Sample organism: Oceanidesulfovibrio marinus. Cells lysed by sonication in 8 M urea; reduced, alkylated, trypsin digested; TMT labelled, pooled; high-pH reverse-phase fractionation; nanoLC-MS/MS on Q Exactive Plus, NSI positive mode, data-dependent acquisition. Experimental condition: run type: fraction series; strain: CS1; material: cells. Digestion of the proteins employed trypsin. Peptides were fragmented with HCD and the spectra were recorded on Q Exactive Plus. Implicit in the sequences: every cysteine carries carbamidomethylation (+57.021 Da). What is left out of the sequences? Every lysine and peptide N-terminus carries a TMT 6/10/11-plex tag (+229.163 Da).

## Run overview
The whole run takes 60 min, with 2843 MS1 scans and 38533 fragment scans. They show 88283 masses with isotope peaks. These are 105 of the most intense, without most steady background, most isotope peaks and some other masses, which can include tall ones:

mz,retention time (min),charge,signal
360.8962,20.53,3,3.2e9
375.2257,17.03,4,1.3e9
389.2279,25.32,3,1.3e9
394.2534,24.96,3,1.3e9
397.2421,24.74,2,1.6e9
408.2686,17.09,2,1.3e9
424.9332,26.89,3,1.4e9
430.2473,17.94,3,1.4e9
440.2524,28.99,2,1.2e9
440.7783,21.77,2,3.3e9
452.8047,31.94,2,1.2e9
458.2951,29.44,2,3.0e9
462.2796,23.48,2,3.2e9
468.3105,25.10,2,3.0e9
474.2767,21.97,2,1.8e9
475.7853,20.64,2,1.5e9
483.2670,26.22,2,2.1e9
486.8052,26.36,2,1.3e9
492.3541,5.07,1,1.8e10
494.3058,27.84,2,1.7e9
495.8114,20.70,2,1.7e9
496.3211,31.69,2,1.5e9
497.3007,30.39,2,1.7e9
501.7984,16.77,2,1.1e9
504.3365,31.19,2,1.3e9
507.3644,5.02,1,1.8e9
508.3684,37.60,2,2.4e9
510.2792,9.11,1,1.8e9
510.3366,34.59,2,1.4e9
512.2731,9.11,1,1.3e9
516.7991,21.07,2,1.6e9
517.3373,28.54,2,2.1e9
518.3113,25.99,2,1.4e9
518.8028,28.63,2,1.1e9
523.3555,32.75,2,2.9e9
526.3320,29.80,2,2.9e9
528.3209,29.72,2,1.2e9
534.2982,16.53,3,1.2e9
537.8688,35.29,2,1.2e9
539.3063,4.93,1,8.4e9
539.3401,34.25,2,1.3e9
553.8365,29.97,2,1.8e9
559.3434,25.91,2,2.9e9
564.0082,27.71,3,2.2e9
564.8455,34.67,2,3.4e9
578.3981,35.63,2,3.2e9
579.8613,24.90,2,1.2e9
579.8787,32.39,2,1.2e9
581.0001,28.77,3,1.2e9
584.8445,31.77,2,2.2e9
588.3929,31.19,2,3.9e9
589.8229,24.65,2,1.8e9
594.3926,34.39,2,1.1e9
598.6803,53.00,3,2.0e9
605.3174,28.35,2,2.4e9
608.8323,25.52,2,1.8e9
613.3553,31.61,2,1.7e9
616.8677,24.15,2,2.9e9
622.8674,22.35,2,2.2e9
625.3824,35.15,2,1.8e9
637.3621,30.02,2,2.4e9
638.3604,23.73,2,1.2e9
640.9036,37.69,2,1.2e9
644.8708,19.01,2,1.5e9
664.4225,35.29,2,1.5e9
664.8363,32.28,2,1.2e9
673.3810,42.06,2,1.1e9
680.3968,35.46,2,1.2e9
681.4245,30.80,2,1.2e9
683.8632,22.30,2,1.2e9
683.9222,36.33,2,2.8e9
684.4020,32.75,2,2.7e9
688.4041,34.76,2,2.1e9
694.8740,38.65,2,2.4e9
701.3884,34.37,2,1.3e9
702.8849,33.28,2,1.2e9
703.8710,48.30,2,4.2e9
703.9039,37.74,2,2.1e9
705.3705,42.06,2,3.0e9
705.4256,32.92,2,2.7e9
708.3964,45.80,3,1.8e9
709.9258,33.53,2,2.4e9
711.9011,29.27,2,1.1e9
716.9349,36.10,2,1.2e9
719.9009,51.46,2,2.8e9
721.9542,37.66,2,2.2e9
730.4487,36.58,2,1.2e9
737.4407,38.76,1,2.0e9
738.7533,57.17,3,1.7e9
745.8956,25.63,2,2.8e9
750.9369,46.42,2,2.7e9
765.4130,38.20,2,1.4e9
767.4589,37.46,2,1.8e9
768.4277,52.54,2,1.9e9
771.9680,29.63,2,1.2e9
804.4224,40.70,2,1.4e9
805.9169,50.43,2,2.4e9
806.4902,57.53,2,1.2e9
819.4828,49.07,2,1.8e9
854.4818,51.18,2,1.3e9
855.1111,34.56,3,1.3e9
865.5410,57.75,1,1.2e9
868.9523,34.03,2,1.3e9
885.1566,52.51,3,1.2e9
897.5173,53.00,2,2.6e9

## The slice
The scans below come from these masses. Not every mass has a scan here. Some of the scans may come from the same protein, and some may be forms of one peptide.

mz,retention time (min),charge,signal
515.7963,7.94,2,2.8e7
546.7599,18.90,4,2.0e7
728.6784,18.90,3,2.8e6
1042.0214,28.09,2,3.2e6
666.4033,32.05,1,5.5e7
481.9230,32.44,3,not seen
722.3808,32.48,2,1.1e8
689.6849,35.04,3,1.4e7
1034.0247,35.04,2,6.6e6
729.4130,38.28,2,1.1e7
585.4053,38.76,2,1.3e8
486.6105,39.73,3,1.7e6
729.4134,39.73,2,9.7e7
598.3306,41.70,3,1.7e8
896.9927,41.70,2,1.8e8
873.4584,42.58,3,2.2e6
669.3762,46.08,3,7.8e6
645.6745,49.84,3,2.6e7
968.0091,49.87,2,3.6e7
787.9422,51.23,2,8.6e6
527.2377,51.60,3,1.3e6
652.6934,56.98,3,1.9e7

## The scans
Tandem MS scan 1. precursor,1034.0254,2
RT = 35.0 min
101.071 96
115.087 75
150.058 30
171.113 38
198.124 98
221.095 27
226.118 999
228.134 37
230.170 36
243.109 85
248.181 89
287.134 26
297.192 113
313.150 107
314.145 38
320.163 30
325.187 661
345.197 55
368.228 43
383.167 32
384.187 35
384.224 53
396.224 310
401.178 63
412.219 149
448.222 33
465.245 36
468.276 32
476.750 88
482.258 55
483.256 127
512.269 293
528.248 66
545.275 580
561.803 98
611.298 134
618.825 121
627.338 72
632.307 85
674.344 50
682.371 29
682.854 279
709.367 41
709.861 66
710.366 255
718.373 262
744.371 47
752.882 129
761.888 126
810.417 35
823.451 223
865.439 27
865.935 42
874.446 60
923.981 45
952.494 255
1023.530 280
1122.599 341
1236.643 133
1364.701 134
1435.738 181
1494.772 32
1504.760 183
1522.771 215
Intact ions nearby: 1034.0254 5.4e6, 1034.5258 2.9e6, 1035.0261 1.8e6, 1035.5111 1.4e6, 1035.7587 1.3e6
Matches:
1) DHEVIEAVNQASPQVAM (99%)
Source protein: IMP cyclohydrolase (DQK91_04830, A0A6P1ZNU9)
Ion assignments:
- y1, 150.058
- y2, 221.095
- y3, 320.163
- y4, 448.222
- y5, 545.275
- y6, 632.307
- b1, 345.197
- b2, 482.258
- b3, 611.298
- b4, 710.366
- b5, 823.451
- b6, 952.494
- b7, 1023.530
- b8, 1122.599
- b8^2+, 561.803
- b9, 1236.643
- b9^2+, 618.825
- b10, 1364.701
- b10^2+, 682.854
- b11, 1435.738
- b11^2+, 718.373
- b12, 1522.771
- b12^2+, 761.888
- b13^2+, 810.417
- b14^2+, 874.446
- b15^2+, 923.981
- y5-NH3, 528.248
- b10-NH3^2+, 674.344
- b11-H2O^2+, 709.367
- b11-NH3^2+, 709.861
- b12-H2O, 1504.760
- b12-H2O^2+, 752.882
- b14-H2O^2+, 865.439
- b14-NH3^2+, 865.935
- a4, 682.371
- a12, 1494.772
- internal AV, 171.113
- internal PQ-CO, 198.124
- internal PQ, 226.118
- internal QV, 228.134
- internal NQ, 243.109
- internal QAS, 287.134
- internal SPQ, 313.150
- internal NQA, 314.145
- internal PQV, 325.187
- internal QASP, 384.187
- internal PQVA, 396.224
- internal NQAS, 401.178
- internal SPQV, 412.219
- Imm-Q, 101.071
- cleaved tag, 230.170

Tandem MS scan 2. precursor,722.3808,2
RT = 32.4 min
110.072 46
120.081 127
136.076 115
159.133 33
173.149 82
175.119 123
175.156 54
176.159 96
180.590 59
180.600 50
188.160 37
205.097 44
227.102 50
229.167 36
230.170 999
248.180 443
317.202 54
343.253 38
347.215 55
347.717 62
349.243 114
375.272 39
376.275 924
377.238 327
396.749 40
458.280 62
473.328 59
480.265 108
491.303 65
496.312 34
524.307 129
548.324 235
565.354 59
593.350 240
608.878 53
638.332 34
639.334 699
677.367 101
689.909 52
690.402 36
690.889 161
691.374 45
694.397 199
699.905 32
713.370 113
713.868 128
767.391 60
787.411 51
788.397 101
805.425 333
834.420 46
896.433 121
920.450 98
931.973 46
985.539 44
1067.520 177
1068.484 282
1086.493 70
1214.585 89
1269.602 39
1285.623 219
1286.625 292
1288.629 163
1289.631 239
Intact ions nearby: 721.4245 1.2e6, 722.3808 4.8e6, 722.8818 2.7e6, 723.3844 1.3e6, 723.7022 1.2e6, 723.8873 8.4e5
Matches:
1) FFDQEGDK (99%)
Source protein: protein-glutamate O-methyltransferase (DQK91_12875, A0A6P1ZFV8)
Ion assignments:
- y1, 376.275
- y2, 491.303
- y3, 548.324
- y4, 677.367
- y5, 805.425
- y6, 920.450
- y7, 1067.520
- b1, 377.238
- b2, 524.307
- b3, 639.334
- b4, 767.391
- b5, 896.433
- b7, 1068.484
- y5-H2O, 787.411
- y5-NH3, 788.397
- a1, 349.243
- a2, 496.312
- precursor-H2O^2+, 713.370
- precursor-NH3^2+, 713.868
- Imm-F, 120.081
- cleaved tag, 230.170

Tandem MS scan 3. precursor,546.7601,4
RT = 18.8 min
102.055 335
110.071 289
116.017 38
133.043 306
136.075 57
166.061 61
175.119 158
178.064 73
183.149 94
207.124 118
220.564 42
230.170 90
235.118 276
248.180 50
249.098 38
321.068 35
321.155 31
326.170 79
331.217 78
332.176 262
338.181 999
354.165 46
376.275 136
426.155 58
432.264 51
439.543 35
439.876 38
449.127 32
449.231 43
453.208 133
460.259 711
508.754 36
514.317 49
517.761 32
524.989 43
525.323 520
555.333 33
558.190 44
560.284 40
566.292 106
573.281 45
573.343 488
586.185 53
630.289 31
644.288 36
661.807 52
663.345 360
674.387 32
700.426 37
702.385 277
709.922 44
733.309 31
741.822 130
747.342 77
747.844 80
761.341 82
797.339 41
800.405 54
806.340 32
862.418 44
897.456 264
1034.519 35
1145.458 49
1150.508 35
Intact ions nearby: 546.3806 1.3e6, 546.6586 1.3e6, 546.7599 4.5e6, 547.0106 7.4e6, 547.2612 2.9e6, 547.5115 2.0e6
Matches:
1) TELECCQHPHPLDYR (99%)
Source protein: N-acyl homoserine lactonase family protein (DQK91_05165, A0A6P1ZP11)
Ion assignments:
- y1, 175.119
- y2, 338.181
- y3, 453.208
- y4, 566.292
- y5, 663.345
- y5^2+, 332.176
- y6, 800.405
- y7, 897.456
- y7^2+, 449.231
- y8, 1034.519
- y8^2+, 517.761
- y10^2+, 661.807
- y11^2+, 741.822
- y12^2+, 806.340
- b1, 331.217
- b2, 460.259
- b3, 573.343
- b4, 702.385
- b5, 862.418
- b7, 1150.508
- b8^2+, 644.288
- b10^2+, 761.341
- y2-NH3, 321.155
- y8-H2O^2+, 508.754
- y9-NH3^2+, 573.281
- y11-NH3^2+, 733.309
- y12-H2O^2+, 797.339
- b3-H2O, 555.333
- a2, 432.264
- a4, 674.387
- internal HP-CO, 207.124
- internal HP, 235.118
- internal CC, 321.068
- internal PLD, 326.170
- internal CQH, 426.155
- internal CCQ, 449.127
- internal PHPLD, 560.284
- internal CCQH, 586.185
- Imm-E, 102.055
- Imm-H, 110.071
- Imm-C(cam), 133.043
- Imm-Y, 136.075
- cleaved tag, 230.170

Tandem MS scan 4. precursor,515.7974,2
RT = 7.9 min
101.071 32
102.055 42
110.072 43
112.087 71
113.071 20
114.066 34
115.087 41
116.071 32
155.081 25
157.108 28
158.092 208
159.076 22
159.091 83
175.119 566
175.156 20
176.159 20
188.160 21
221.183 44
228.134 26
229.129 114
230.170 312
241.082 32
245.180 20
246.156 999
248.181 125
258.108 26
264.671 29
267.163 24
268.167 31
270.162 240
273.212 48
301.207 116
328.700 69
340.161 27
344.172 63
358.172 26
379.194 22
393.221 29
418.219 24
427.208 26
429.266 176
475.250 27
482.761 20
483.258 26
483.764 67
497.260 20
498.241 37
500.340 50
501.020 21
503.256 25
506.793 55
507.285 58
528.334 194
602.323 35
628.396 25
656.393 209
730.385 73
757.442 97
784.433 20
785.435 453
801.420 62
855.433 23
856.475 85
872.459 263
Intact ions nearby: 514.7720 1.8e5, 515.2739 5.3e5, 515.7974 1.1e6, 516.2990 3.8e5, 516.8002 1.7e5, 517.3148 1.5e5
Matches:
1) AQVQEAR (99%)
Source protein: IMP cyclohydrolase (DQK91_04830, A0A6P1ZNU9)
Ion assignments:
- y1, 175.119
- y2, 246.156
- y4, 503.256
- y5, 602.323
- y6, 730.385
- b1, 301.207
- b2, 429.266
- b3, 528.334
- b4, 656.393
- b5, 785.435
- b6, 856.475
- y1-H2O, 157.108
- y1-NH3, 158.092
- y2-NH3, 229.129
- y3-NH3, 358.172
- a1, 273.212
- a3, 500.340
- a4, 628.396
- a5, 757.442
- precursor-H2O^2+, 506.793
- precursor-NH3^2+, 507.285
- internal QV, 228.134
- internal QE, 258.108
- Imm-Q, 101.071
- Imm-E, 102.055
- Imm-R-NH3, 112.087
- cleaved tag, 230.170

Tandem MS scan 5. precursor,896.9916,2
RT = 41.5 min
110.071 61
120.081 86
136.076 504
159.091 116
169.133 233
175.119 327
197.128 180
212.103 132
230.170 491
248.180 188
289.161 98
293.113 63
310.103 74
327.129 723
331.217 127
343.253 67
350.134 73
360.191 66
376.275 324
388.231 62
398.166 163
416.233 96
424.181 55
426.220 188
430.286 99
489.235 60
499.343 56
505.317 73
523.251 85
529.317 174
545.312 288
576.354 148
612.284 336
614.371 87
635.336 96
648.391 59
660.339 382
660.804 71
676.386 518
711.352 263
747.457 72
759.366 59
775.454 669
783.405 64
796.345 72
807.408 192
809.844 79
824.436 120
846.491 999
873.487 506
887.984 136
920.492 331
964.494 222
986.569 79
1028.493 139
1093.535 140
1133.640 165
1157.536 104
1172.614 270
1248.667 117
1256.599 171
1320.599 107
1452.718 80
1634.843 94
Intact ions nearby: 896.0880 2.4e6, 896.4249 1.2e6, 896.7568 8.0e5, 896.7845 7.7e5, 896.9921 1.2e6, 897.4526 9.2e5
Matches:
1) TVDDFLPAEAEK (99%)
Source protein: IMP cyclohydrolase (DQK91_04830, A0A6P1ZNU9)
Ion assignments:
- y1, 376.275
- y2, 505.317
- y3, 576.354
- y6, 873.487
- y7, 986.569
- y8, 1133.640
- y9, 1248.667
- b1, 331.217
- b2, 430.286
- b3, 545.312
- b4, 660.339
- b5, 807.408
- b6, 920.492
- precursor-H2O^2+, 887.984
- Imm-F, 120.081
- cleaved tag, 230.170
Likely co-fragmented peptide: GELFVAPNDPVYEGM(ox)IVGEHNR [z=3] - y1 175.119, y2 289.161, b2 416.233, y3 426.220, b3 529.317, y5 612.284, b4 676.386, y6 711.352, b5 775.454, y7 824.436, b6 846.491, y9 1028.493, y10 1157.536, b9 1172.614, y11 1320.599

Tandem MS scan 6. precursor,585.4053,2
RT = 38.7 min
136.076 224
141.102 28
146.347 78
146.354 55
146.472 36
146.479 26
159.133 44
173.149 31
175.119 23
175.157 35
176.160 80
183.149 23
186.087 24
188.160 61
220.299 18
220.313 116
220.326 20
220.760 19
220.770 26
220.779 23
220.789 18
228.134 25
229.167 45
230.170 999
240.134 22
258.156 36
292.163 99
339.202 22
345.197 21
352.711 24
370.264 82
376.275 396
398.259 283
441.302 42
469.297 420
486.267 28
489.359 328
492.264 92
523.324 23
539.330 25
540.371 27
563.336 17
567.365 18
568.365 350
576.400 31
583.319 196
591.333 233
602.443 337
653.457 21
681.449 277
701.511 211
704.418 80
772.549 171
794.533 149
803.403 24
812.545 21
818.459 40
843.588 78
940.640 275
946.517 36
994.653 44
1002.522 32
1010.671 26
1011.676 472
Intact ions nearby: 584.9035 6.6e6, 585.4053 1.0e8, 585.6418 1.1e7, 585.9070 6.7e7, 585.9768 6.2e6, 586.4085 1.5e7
Matches:
1) PAAVILK (75%)
2) PAAVLLK (20%)
Leucine and isoleucine cannot be told apart here.
Source protein: IMP cyclohydrolase (DQK91_04830, A0A6P1ZNU9)
Ion assignments for the first candidate:
- y1, 376.275
- y2, 489.359
- y3, 602.443
- y4, 701.511
- y5, 772.549
- y6, 843.588
- b2, 398.259
- b3, 469.297
- b4, 568.365
- b5, 681.449
- b6, 794.533
- a2, 370.264
- a3, 441.302
- a4, 540.371
- a5, 653.457
- precursor-H2O^2+, 576.400
- cleaved tag, 230.170

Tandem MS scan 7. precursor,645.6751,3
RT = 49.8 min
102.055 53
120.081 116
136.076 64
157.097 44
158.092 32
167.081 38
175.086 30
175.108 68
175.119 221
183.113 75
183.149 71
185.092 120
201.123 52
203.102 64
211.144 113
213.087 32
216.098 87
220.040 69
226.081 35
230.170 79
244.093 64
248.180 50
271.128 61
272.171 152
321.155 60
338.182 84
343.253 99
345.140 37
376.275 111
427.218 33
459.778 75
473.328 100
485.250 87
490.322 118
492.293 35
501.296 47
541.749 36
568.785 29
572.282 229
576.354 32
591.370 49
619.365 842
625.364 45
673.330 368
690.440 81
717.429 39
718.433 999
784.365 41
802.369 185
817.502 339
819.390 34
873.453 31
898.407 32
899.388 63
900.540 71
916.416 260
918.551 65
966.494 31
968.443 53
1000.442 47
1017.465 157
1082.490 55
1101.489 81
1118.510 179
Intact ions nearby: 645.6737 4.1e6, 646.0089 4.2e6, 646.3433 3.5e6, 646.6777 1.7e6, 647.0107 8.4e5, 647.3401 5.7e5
Matches:
1) LFEVVTTNETSFYR (99%)
Source protein: protein-glutamate O-methyltransferase (DQK91_12875, A0A6P1ZFV8)
Ion assignments:
- y1, 175.119
- y2, 338.182
- y3, 485.250
- y4, 572.282
- y5, 673.330
- y6, 802.369
- y7, 916.416
- y8, 1017.465
- y9, 1118.510
- b1, 343.253
- b2, 490.322
- b3, 619.365
- b4, 718.433
- b5, 817.502
- b6, 918.551
- y1-NH3, 158.092
- y2-NH3, 321.155
- y6-H2O, 784.365
- y7-H2O, 898.407
- y7-NH3, 899.388
- y8-NH3, 1000.442
- y9-NH3, 1101.489
- b6-H2O, 900.540
- a3, 591.370
- a4, 690.440
- internal TT-CO, 175.108
- internal VT-H2O, 183.113
- internal TT-H2O, 185.092
- internal VT, 201.123
- internal TT, 203.102
- internal TN, 216.098
- internal NE-H2O, 226.081
- internal NE, 244.093
- internal TNE, 345.140
- Imm-E, 102.055
- Imm-F, 120.081
- Imm-Y, 136.076
- cleaved tag, 230.170

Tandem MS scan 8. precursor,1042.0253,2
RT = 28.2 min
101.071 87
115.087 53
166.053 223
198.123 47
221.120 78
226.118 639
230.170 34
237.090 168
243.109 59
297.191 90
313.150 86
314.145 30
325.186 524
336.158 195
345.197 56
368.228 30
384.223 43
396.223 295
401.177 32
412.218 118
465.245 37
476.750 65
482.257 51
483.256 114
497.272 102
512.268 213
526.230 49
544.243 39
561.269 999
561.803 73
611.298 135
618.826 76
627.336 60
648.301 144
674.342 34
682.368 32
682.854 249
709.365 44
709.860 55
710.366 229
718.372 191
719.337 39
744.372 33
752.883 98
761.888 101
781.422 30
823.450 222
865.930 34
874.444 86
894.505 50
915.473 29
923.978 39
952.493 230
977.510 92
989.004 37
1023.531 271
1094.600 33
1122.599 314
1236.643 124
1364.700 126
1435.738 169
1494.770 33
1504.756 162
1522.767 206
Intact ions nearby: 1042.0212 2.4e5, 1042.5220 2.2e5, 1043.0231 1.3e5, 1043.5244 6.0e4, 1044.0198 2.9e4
Against scan 1, this peptide measures about 16.00 Da heavier. Recurring here: that scan's b10, b10^2+, b11, b11^2+, b12, b12^2+, b14^2+ and b15^2+. Shifted by that mass: that scan's y1 to 166.053, y2 to 237.090, y3 to 336.158, y5 to 561.269, y6 to 648.301.
Matches:
1) DHEVIEAVNQASPQVAM(ox) (99%)
Source protein: IMP cyclohydrolase (DQK91_04830, A0A6P1ZNU9)
Ion assignments:
- y1, 166.053
- y2, 237.090
- y3, 336.158
- y5, 561.269
- y6, 648.301
- y7, 719.337
- b1, 345.197
- b2, 482.257
- b3, 611.298
- b4, 710.366
- b5, 823.450
- b6, 952.493
- b7, 1023.531
- b8, 1122.599
- b8^2+, 561.803
- b9, 1236.643
- b9^2+, 618.826
- b10, 1364.700
- b10^2+, 682.854
- b11, 1435.738
- b11^2+, 718.372
- b12, 1522.767
- b12^2+, 761.888
- b14^2+, 874.444
- b15^2+, 923.978
- y5-CH4SO, 497.272
- y5-NH3, 544.243
- b10-NH3^2+, 674.342
- b11-H2O^2+, 709.365
- b11-NH3^2+, 709.860
- b12-H2O, 1504.756
- b12-H2O^2+, 752.883
- b14-NH3^2+, 865.930
- b15-NH3^2+, 915.473
- a4, 682.368
- a8, 1094.600
- a12, 1494.770
- internal PQ-CO, 198.123
- internal PQ, 226.118
- internal NQ, 243.109
- internal SPQ, 313.150
- internal NQA, 314.145
- internal PQV, 325.186
- internal PQVA, 396.223
- internal NQAS, 401.177
- internal SPQV, 412.218
- Imm-Q, 101.071
- cleaved tag, 230.170

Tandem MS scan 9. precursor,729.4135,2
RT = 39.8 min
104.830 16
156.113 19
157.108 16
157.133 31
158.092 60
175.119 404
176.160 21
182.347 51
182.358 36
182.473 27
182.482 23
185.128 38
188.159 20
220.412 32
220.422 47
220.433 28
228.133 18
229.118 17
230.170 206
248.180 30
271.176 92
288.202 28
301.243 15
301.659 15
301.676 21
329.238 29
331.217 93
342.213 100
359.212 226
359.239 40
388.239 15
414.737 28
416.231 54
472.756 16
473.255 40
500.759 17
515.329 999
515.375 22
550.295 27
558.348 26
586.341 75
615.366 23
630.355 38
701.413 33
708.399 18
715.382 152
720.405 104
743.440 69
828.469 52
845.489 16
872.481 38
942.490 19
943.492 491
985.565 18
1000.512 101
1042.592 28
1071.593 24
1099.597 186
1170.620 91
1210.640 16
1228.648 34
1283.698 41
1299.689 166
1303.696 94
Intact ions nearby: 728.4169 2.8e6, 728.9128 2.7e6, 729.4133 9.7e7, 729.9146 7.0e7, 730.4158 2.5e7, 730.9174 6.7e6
Matches:
1) EGGLELDGVALR (99%)
Source protein: IMP cyclohydrolase (DQK91_04830, A0A6P1ZNU9)
Ion assignments:
- y1, 175.119
- y2, 288.202
- y3, 359.239
- y5, 515.329
- y6, 630.355
- y7, 743.440
- y8, 872.481
- y9, 985.565
- y10, 1042.592
- b1, 359.212
- b2, 416.231
- b3, 473.255
- b4, 586.341
- b5, 715.382
- b6, 828.469
- b7, 943.492
- b8, 1000.512
- b10, 1170.620
- b11, 1283.698
- y1-H2O, 157.108
- y1-NH3, 158.092
- y2-NH3, 271.176
- y3-NH3, 342.213
- a1, 331.217
- a2, 388.239
- a4, 558.348
- precursor-H2O^2+, 720.405
- internal AL-CO, 157.133
- internal AL, 185.128
- internal GGL, 228.133
- internal LD, 229.118
- cleaved tag, 230.170

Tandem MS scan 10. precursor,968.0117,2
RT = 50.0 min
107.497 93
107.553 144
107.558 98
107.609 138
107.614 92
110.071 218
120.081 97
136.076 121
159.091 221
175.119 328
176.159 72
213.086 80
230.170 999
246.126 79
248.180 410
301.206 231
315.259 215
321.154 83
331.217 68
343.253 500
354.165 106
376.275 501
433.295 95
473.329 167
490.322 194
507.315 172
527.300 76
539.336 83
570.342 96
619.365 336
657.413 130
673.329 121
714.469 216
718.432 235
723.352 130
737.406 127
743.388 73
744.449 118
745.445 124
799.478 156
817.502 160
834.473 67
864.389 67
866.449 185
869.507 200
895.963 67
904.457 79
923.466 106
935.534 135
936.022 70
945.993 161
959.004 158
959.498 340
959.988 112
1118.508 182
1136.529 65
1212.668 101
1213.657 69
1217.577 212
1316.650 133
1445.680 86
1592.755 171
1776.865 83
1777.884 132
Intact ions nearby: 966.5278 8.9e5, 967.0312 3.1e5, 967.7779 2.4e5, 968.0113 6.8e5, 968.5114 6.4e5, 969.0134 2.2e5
Same neutral mass as scan 7, at another charge and at about the same time. Recurring here: that scan's b1, b2, b3, b4, b5, y1, y5 and y9.
Matches:
1) LFEVVTTNETSFYR (99%)
Source protein: protein-glutamate O-methyltransferase (DQK91_12875, A0A6P1ZFV8)
Ion assignments:
- y1, 175.119
- y5, 673.329
- y9, 1118.508
- y10, 1217.577
- y11, 1316.650
- y12, 1445.680
- y12^2+, 723.352
- y13, 1592.755
- b1, 343.253
- b2, 490.322
- b3, 619.365
- b4, 718.432
- b5, 817.502
- y2-NH3, 321.154
- a1, 315.259
- precursor-H2O^2+, 959.004
- precursor-NH3^2+, 959.498
- Imm-F, 120.081
- Imm-Y, 136.076
- cleaved tag, 230.170

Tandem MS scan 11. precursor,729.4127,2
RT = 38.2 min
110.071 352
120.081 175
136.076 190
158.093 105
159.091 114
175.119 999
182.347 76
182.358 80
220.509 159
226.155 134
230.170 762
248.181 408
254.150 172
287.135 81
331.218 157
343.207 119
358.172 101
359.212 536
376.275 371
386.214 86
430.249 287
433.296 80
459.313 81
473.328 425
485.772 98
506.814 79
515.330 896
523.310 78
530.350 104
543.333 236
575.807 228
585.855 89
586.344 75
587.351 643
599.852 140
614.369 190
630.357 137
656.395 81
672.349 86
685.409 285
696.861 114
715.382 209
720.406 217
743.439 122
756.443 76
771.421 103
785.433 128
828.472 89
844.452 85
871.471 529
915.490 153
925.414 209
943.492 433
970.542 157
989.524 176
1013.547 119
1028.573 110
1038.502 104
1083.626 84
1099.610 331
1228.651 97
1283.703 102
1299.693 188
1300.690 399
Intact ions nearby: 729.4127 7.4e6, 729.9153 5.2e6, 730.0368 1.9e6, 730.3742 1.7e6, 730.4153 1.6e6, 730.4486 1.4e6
The same precursor as scan 9, but 2 min earlier. Shared peaks include that scan's b5, b6, b7, b11, y1, y5, y6 and y7.
Matches:
1) EGGLELDGVALR (99%)
Source protein: IMP cyclohydrolase (DQK91_04830, A0A6P1ZNU9)
Ion assignments:
- y1, 175.119
- y5, 515.330
- y6, 630.357
- y7, 743.439
- y11, 1099.610
- b1, 359.212
- b4, 586.344
- b5, 715.382
- b6, 828.472
- b7, 943.492
- b11, 1283.703
- y1-NH3, 158.093
- a1, 331.218
- precursor-H2O^2+, 720.406
- cleaved tag, 230.170

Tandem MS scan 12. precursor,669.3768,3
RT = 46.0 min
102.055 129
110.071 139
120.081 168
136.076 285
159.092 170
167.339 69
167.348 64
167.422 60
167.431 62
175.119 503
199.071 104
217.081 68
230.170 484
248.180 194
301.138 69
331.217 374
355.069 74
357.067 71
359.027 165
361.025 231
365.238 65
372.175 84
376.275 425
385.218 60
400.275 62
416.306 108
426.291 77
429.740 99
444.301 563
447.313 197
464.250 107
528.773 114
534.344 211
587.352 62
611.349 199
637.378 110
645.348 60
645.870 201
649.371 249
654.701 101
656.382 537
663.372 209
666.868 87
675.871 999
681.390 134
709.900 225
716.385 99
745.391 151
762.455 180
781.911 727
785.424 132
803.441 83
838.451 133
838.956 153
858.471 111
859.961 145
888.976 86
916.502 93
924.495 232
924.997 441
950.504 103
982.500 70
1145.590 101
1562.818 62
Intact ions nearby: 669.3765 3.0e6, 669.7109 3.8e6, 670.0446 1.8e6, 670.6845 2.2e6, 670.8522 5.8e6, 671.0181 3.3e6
Matches:
1) ITAN(deam)DLSEAVLDSAK (95%)
Source protein: protein-glutamate O-methyltransferase (DQK91_12875, A0A6P1ZFV8)
Ion assignments:
- y1, 376.275
- y2, 447.313
- y3, 534.344
- y4, 649.371
- y5, 762.455
- y13, 1562.818
- y13^2+, 781.911
- b2, 444.301
- b5, 745.391
- b6, 858.471
- b9, 1145.590
- b2-H2O, 426.291
- a2, 416.306
- precursor-H2O^3+, 663.372
- Imm-E, 102.055
- cleaved tag, 230.170

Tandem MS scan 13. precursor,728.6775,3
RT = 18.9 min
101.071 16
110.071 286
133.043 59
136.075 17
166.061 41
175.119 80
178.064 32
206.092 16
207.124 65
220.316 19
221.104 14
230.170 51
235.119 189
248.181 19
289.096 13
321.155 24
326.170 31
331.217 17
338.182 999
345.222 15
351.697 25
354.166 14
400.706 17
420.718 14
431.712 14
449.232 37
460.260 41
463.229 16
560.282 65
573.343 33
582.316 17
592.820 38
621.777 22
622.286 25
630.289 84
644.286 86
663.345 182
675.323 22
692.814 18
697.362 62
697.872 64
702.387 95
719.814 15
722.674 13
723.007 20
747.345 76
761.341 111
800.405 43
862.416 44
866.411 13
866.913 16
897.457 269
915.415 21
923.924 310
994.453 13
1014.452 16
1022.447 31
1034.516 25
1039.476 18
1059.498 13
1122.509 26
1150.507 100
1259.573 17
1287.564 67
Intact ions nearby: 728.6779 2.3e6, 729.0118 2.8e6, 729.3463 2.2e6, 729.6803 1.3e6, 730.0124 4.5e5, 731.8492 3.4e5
Same neutral mass as scan 3, at another charge and at about the same time. The peaks in common include that scan's b10^2+, y1, y2, y5, y6, y7, y7^2+ and y8.
Matches:
1) TELECCQHPHPLDYR (99%)
Source protein: N-acyl homoserine lactonase family protein (DQK91_05165, A0A6P1ZP11)
Ion assignments:
- y1, 175.119
- y2, 338.182
- y5, 663.345
- y6, 800.405
- y6^2+, 400.706
- y7, 897.457
- y7^2+, 449.232
- y8, 1034.516
- b1, 331.217
- b2, 460.260
- b3, 573.343
- b4, 702.387
- b5, 862.416
- b6, 1022.447
- b7, 1150.507
- b8, 1287.564
- b8^2+, 644.286
- b9^2+, 692.814
- b10^2+, 761.341
- b12^2+, 866.411
- b13^2+, 923.924
- y2-NH3, 321.155
- b13-NH3^2+, 915.415
- a6, 994.453
- a7, 1122.509
- a8, 1259.573
- precursor-H2O^3+, 722.674
- precursor-NH3^3+, 723.007
- internal HP-CO, 207.124
- internal HP, 235.119
- internal CQ, 289.096
- internal PLD, 326.170
- internal HPLD, 463.229
- internal PHPLD, 560.282
- Imm-Q, 101.071
- Imm-H, 110.071
- Imm-C(cam), 133.043
- Imm-Y, 136.075
- cleaved tag, 230.170
- b12^2+ isotope, 866.913

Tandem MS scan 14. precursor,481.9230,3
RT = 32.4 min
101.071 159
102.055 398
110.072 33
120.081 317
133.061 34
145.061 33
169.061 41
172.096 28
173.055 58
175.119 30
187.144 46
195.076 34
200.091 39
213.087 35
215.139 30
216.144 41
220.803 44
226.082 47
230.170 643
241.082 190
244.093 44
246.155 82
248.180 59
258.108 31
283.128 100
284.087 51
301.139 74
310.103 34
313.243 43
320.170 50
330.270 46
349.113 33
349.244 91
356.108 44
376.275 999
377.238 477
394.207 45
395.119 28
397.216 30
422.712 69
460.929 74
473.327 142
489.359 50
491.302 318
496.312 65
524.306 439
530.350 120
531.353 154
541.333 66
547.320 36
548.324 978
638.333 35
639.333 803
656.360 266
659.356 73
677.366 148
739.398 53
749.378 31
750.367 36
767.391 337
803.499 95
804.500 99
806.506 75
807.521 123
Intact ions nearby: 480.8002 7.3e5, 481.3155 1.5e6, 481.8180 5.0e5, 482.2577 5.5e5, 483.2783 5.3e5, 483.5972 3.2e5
Same neutral mass as scan 2, at another charge and at about the same time. Recurring here: scan 2's b1, b2, b3, b4, y1, y2, y3 and y4.
Matches:
1) FFDQEGDK (99%)
Source protein: protein-glutamate O-methyltransferase (DQK91_12875, A0A6P1ZFV8)
Ion assignments:
- y1, 376.275
- y2, 491.302
- y2^2+, 246.155
- y3, 548.324
- y4, 677.366
- b1, 377.238
- b2, 524.306
- b3, 639.333
- b4, 767.391
- y4-H2O, 659.356
- y5-H2O^2+, 394.207
- b4-H2O, 749.378
- b4-NH3, 750.367
- a1, 349.244
- a2, 496.312
- a4, 739.398
- internal GD-CO, 145.061
- internal GD, 173.055
- internal DQ, 244.093
- internal QE, 258.108
- Imm-Q, 101.071
- Imm-E, 102.055
- Imm-F, 120.081
- cleaved tag, 230.170

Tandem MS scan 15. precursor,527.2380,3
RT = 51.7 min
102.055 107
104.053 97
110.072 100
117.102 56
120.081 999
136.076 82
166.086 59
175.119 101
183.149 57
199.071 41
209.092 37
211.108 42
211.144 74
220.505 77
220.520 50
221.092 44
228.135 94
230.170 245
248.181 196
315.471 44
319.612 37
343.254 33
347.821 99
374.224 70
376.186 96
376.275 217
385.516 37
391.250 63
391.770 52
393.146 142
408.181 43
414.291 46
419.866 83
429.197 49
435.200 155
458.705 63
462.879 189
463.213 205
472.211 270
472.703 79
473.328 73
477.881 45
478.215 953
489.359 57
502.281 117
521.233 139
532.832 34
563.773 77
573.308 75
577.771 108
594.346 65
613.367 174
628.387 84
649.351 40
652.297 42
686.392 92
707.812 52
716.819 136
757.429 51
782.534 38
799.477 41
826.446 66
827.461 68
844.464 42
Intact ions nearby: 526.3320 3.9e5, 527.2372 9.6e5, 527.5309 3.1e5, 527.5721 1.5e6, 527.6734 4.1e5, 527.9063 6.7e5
Matches: unassigned

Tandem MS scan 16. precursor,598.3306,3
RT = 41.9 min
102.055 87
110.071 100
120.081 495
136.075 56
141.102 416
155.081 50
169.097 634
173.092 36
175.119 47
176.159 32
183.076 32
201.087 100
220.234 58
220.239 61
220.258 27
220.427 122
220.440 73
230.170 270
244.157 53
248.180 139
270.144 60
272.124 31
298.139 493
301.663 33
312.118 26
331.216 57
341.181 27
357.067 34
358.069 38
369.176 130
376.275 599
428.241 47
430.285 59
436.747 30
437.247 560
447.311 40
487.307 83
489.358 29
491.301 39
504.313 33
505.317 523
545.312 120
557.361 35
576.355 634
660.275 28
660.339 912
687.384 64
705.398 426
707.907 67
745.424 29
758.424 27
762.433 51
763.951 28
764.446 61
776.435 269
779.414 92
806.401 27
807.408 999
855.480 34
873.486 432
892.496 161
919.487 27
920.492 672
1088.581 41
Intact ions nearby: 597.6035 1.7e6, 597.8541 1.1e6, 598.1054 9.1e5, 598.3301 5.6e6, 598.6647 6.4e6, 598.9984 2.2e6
Same neutral mass as scan 5, in a different charge state and at about the same time. Shared peaks include scan 5's b3, b4, b5, b6, y1, y2, y3 and y6.
Matches:
1) TVDDFLPAEAEK (99%)
Source protein: IMP cyclohydrolase (DQK91_04830, A0A6P1ZNU9)
Ion assignments:
- y1, 376.275
- y2, 505.317
- y3, 576.355
- y4, 705.398
- y5, 776.435
- y6, 873.486
- y6^2+, 437.247
- b1, 331.216
- b2, 430.285
- b3, 545.312
- b4, 660.339
- b5, 807.408
- b6, 920.492
- b8, 1088.581
- y2-H2O, 487.307
- y2-H2O^2+, 244.157
- y4-H2O, 687.384
- y5-H2O, 758.424
- y6-H2O, 855.480
- y6-H2O^2+, 428.241
- a5, 779.414
- a6, 892.496
- internal PA-CO, 141.102
- internal PA, 169.097
- internal AE-CO, 173.092
- internal AE-H2O, 183.076
- internal AE, 201.087
- internal AEA, 272.124
- internal PAE, 298.139
- internal PAEA, 369.176
- Imm-E, 102.055
- Imm-F, 120.081
- cleaved tag, 230.170

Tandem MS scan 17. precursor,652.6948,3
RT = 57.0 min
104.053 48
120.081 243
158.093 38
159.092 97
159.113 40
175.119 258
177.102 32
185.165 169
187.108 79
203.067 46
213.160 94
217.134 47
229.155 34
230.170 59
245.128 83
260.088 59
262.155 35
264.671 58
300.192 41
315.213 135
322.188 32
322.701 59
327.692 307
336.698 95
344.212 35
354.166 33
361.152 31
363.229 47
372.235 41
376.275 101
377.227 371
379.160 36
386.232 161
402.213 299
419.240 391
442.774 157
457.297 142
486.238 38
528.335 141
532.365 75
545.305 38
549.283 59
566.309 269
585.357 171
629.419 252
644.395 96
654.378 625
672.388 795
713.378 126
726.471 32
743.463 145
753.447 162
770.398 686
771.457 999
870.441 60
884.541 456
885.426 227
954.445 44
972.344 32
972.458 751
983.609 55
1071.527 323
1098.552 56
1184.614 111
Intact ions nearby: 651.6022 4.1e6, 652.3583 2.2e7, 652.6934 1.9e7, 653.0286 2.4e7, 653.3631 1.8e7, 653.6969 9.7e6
Matches:
1) GGLAGSVLVSDGFFPFR with an M+1 precursor (99%)
Source protein: IMP cyclohydrolase (DQK91_04830, A0A6P1ZNU9)
Ion assignments:
- y1, 175.119
- y2, 322.188
- y3, 419.240
- y4, 566.309
- y5, 713.378
- y6, 770.398
- y7, 885.426
- y8, 972.458
- y9, 1071.527
- y10, 1184.614
- b2, 344.212
- b3, 457.297
- b4, 528.335
- b5, 585.357
- b6, 672.388
- b7, 771.457
- b8, 884.541
- b9, 983.609
- y1-NH3, 158.093
- y3-NH3, 402.213
- y4-NH3, 549.283
- y8-H2O, 954.445
- b6-H2O, 654.378
- b7-H2O, 753.447
- a6, 644.395
- a7, 743.463
- internal SV-CO, 159.113
- internal VL-CO, 185.165
- internal SV, 187.108
- internal SD, 203.067
- internal VL, 213.160
- internal FP-CO, 217.134
- internal FP, 245.128
- internal SDG, 260.088
- internal SVL, 300.192
- Imm-F, 120.081
- cleaved tag, 230.170

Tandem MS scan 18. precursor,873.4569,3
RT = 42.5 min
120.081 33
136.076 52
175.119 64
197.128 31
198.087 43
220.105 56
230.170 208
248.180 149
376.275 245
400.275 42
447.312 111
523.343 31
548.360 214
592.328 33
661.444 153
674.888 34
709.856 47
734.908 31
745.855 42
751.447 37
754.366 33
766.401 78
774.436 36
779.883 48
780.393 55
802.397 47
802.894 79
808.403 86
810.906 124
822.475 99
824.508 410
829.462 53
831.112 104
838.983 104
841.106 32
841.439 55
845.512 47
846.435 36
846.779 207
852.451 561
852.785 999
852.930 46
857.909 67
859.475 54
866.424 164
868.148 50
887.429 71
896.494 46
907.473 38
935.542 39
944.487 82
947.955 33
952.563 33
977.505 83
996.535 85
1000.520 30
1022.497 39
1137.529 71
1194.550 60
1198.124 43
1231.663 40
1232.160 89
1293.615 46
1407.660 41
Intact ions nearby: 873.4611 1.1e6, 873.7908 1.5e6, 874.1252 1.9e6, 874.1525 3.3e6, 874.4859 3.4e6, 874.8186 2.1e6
Matches:
1) TNFTDVDNGVNM(ox)LQYLTAK (99%)
Source protein: IMP cyclohydrolase (DQK91_04830, A0A6P1ZNU9)
Ion assignments:
- y1, 376.275
- y2, 447.312
- y3, 548.360
- y4, 661.444
- y5, 824.508
- y6, 952.563
- b3, 592.328
- b5, 808.403
- b6, 907.473
- b7, 1022.497
- y6-NH3, 935.542
- Imm-F, 120.081
- Imm-Y, 136.076
- cleaved tag, 230.170

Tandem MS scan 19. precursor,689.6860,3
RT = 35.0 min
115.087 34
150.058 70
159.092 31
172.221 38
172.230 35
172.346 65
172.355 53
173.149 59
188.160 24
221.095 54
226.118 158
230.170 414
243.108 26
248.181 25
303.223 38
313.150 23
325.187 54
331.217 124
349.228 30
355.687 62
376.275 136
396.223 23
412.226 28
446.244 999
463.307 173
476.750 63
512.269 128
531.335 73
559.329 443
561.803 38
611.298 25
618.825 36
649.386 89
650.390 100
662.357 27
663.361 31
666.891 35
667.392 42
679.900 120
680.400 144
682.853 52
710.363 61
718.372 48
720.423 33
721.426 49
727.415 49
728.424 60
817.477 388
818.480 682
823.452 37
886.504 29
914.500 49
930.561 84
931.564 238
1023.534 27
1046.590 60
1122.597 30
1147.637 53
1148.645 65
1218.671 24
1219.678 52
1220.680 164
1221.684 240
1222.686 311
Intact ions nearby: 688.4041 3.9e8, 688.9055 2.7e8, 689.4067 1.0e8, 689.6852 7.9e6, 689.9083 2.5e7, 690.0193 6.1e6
The same neutral mass as scan 1, at another charge and at about the same time. Recurring here: scan 1's b7, b8, b8^2+, b9^2+, b10^2+, b11^2+, y1 and y2.
Matches:
1) DHEVIEAVNQASPQVAM (90%)
Source protein: IMP cyclohydrolase (DQK91_04830, A0A6P1ZNU9)
Ion assignments:
- y1, 150.058
- y2, 221.095
- b3, 611.298
- b4, 710.363
- b4^2+, 355.687
- b5, 823.452
- b5^2+, 412.226
- b6^2+, 476.750
- b7, 1023.534
- b7^2+, 512.269
- b8, 1122.597
- b8^2+, 561.803
- b9^2+, 618.825
- b10^2+, 682.853
- b11^2+, 718.372
- cleaved tag, 230.170

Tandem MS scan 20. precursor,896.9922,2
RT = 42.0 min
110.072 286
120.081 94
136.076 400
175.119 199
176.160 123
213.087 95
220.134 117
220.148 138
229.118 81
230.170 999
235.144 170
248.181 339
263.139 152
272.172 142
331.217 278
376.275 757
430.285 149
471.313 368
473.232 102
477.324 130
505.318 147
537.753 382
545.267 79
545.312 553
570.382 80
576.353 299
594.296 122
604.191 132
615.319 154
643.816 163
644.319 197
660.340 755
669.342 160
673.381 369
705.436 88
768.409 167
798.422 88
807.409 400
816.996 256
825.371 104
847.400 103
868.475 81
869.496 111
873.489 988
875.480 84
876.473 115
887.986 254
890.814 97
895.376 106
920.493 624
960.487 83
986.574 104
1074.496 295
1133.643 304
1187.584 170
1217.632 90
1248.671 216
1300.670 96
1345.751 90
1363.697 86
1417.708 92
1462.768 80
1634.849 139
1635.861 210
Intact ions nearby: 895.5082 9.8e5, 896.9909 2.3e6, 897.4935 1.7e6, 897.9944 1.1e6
Same neutral mass as scan 16, in a different charge state and at about the same time. Shared peaks include that scan's b3, b4, b5, b6, y1, y2, y3 and y6.
Matches:
1) TVDDFLPAEAEK (99%)
Source protein: IMP cyclohydrolase (DQK91_04830, A0A6P1ZNU9)
Ion assignments:
- y1, 376.275
- y2, 505.318
- y3, 576.353
- y6, 873.489
- y7, 986.574
- y8, 1133.643
- y9, 1248.671
- y10, 1363.697
- y11, 1462.768
- b1, 331.217
- b2, 430.285
- b3, 545.312
- b4, 660.340
- b5, 807.409
- b6, 920.493
- b9, 1217.632
- b11, 1417.708
- precursor-H2O^2+, 887.986
- Imm-F, 120.081
- cleaved tag, 230.170

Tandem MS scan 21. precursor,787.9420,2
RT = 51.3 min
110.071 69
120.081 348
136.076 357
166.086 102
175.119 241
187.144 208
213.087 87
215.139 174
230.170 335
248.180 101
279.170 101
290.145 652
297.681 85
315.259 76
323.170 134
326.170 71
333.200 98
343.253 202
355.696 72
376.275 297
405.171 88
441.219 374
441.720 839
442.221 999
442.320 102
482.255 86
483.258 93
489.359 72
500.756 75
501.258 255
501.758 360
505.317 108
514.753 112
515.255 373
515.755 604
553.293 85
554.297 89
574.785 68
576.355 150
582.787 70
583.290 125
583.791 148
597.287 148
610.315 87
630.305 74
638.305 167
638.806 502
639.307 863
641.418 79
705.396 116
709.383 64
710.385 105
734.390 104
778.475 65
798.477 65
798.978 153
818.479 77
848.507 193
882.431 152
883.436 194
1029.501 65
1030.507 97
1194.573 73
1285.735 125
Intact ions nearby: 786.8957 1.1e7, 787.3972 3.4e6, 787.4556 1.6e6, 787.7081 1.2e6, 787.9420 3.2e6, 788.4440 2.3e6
Matches:
1) LVSFGPINLN(deam)DR (50%)
Source protein: protein-glutamate O-methyltransferase (DQK91_12875, A0A6P1ZFV8), if the peptide is right
Ion assignments:
- y1, 175.119
- y2, 290.145
- y3, 405.171
- b1, 343.253
- b2, 442.320
- b10, 1285.735
- y8-NH3, 882.431
- y8-NH3^2+, 441.720
- y9-NH3, 1029.501
- y9-NH3^2+, 515.255
- a1, 315.259
- internal PINLN(deam), 553.293
- Imm-F, 120.081
- cleaved tag, 230.170

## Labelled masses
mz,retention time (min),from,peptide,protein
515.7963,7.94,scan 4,AQVQEAR,IMP cyclohydrolase (A0A6P1ZNU9)
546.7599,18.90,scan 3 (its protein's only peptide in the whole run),TELECCQHPHPLDYR,N-acyl homoserine lactonase family protein (A0A6P1ZP11) (rests on one peptide)
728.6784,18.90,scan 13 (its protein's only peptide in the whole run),TELECCQHPHPLDYR,N-acyl homoserine lactonase family protein (A0A6P1ZP11) (rests on one peptide)
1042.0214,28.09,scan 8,DHEVIEAVNQASPQVAM(ox),IMP cyclohydrolase (A0A6P1ZNU9)
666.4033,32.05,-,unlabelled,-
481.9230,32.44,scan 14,FFDQEGDK,protein-glutamate O-methyltransferase (A0A6P1ZFV8)
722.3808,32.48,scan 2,FFDQEGDK,protein-glutamate O-methyltransferase (A0A6P1ZFV8)
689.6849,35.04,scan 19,DHEVIEAVNQASPQVAM,IMP cyclohydrolase (A0A6P1ZNU9)
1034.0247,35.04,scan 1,DHEVIEAVNQASPQVAM,IMP cyclohydrolase (A0A6P1ZNU9)
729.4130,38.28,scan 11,EGGLELDGVALR,IMP cyclohydrolase (A0A6P1ZNU9)
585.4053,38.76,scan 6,PAAVILK (I or L uncertain),IMP cyclohydrolase (A0A6P1ZNU9)
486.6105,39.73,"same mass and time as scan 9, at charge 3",EGGLELDGVALR,IMP cyclohydrolase (A0A6P1ZNU9)
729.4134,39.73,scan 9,EGGLELDGVALR,IMP cyclohydrolase (A0A6P1ZNU9)
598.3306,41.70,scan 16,TVDDFLPAEAEK,IMP cyclohydrolase (A0A6P1ZNU9)
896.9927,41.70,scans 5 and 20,TVDDFLPAEAEK,IMP cyclohydrolase (A0A6P1ZNU9)
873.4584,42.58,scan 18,TNFTDVDNGVNM(ox)LQYLTAK,IMP cyclohydrolase (A0A6P1ZNU9)
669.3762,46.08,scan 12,ITAN(deam)DLSEAVLDSAK,protein-glutamate O-methyltransferase (A0A6P1ZFV8)
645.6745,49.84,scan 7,LFEVVTTNETSFYR,protein-glutamate O-methyltransferase (A0A6P1ZFV8)
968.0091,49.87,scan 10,LFEVVTTNETSFYR,protein-glutamate O-methyltransferase (A0A6P1ZFV8)
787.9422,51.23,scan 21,LVSFGPINLN(deam)DR (uncertain),"protein-glutamate O-methyltransferase (A0A6P1ZFV8), if the peptide is right"
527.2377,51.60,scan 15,unlabelled,-
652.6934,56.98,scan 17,GGLAGSVLVSDGFFPFR with an M+1 precursor,IMP cyclohydrolase (A0A6P1ZNU9)

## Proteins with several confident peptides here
- Scans 1, 4, 5, 6, 8, 9, 11, 16, 17, 18, 19 and 20: 7 peptides of IMP cyclohydrolase (DQK91_04830, A0A6P1ZNU9). These scans cover residues 62-73, 100-125, 242-253, 354-377 and 400-416 of its 426 residues.
- Scans 2, 7, 10, 12 and 14: 3 peptides of protein-glutamate O-methyltransferase (DQK91_12875, A0A6P1ZFV8). These scans cover residues 81-94, 157-171 and 191-198 of its 291 residues. Scan 21 may belong here too.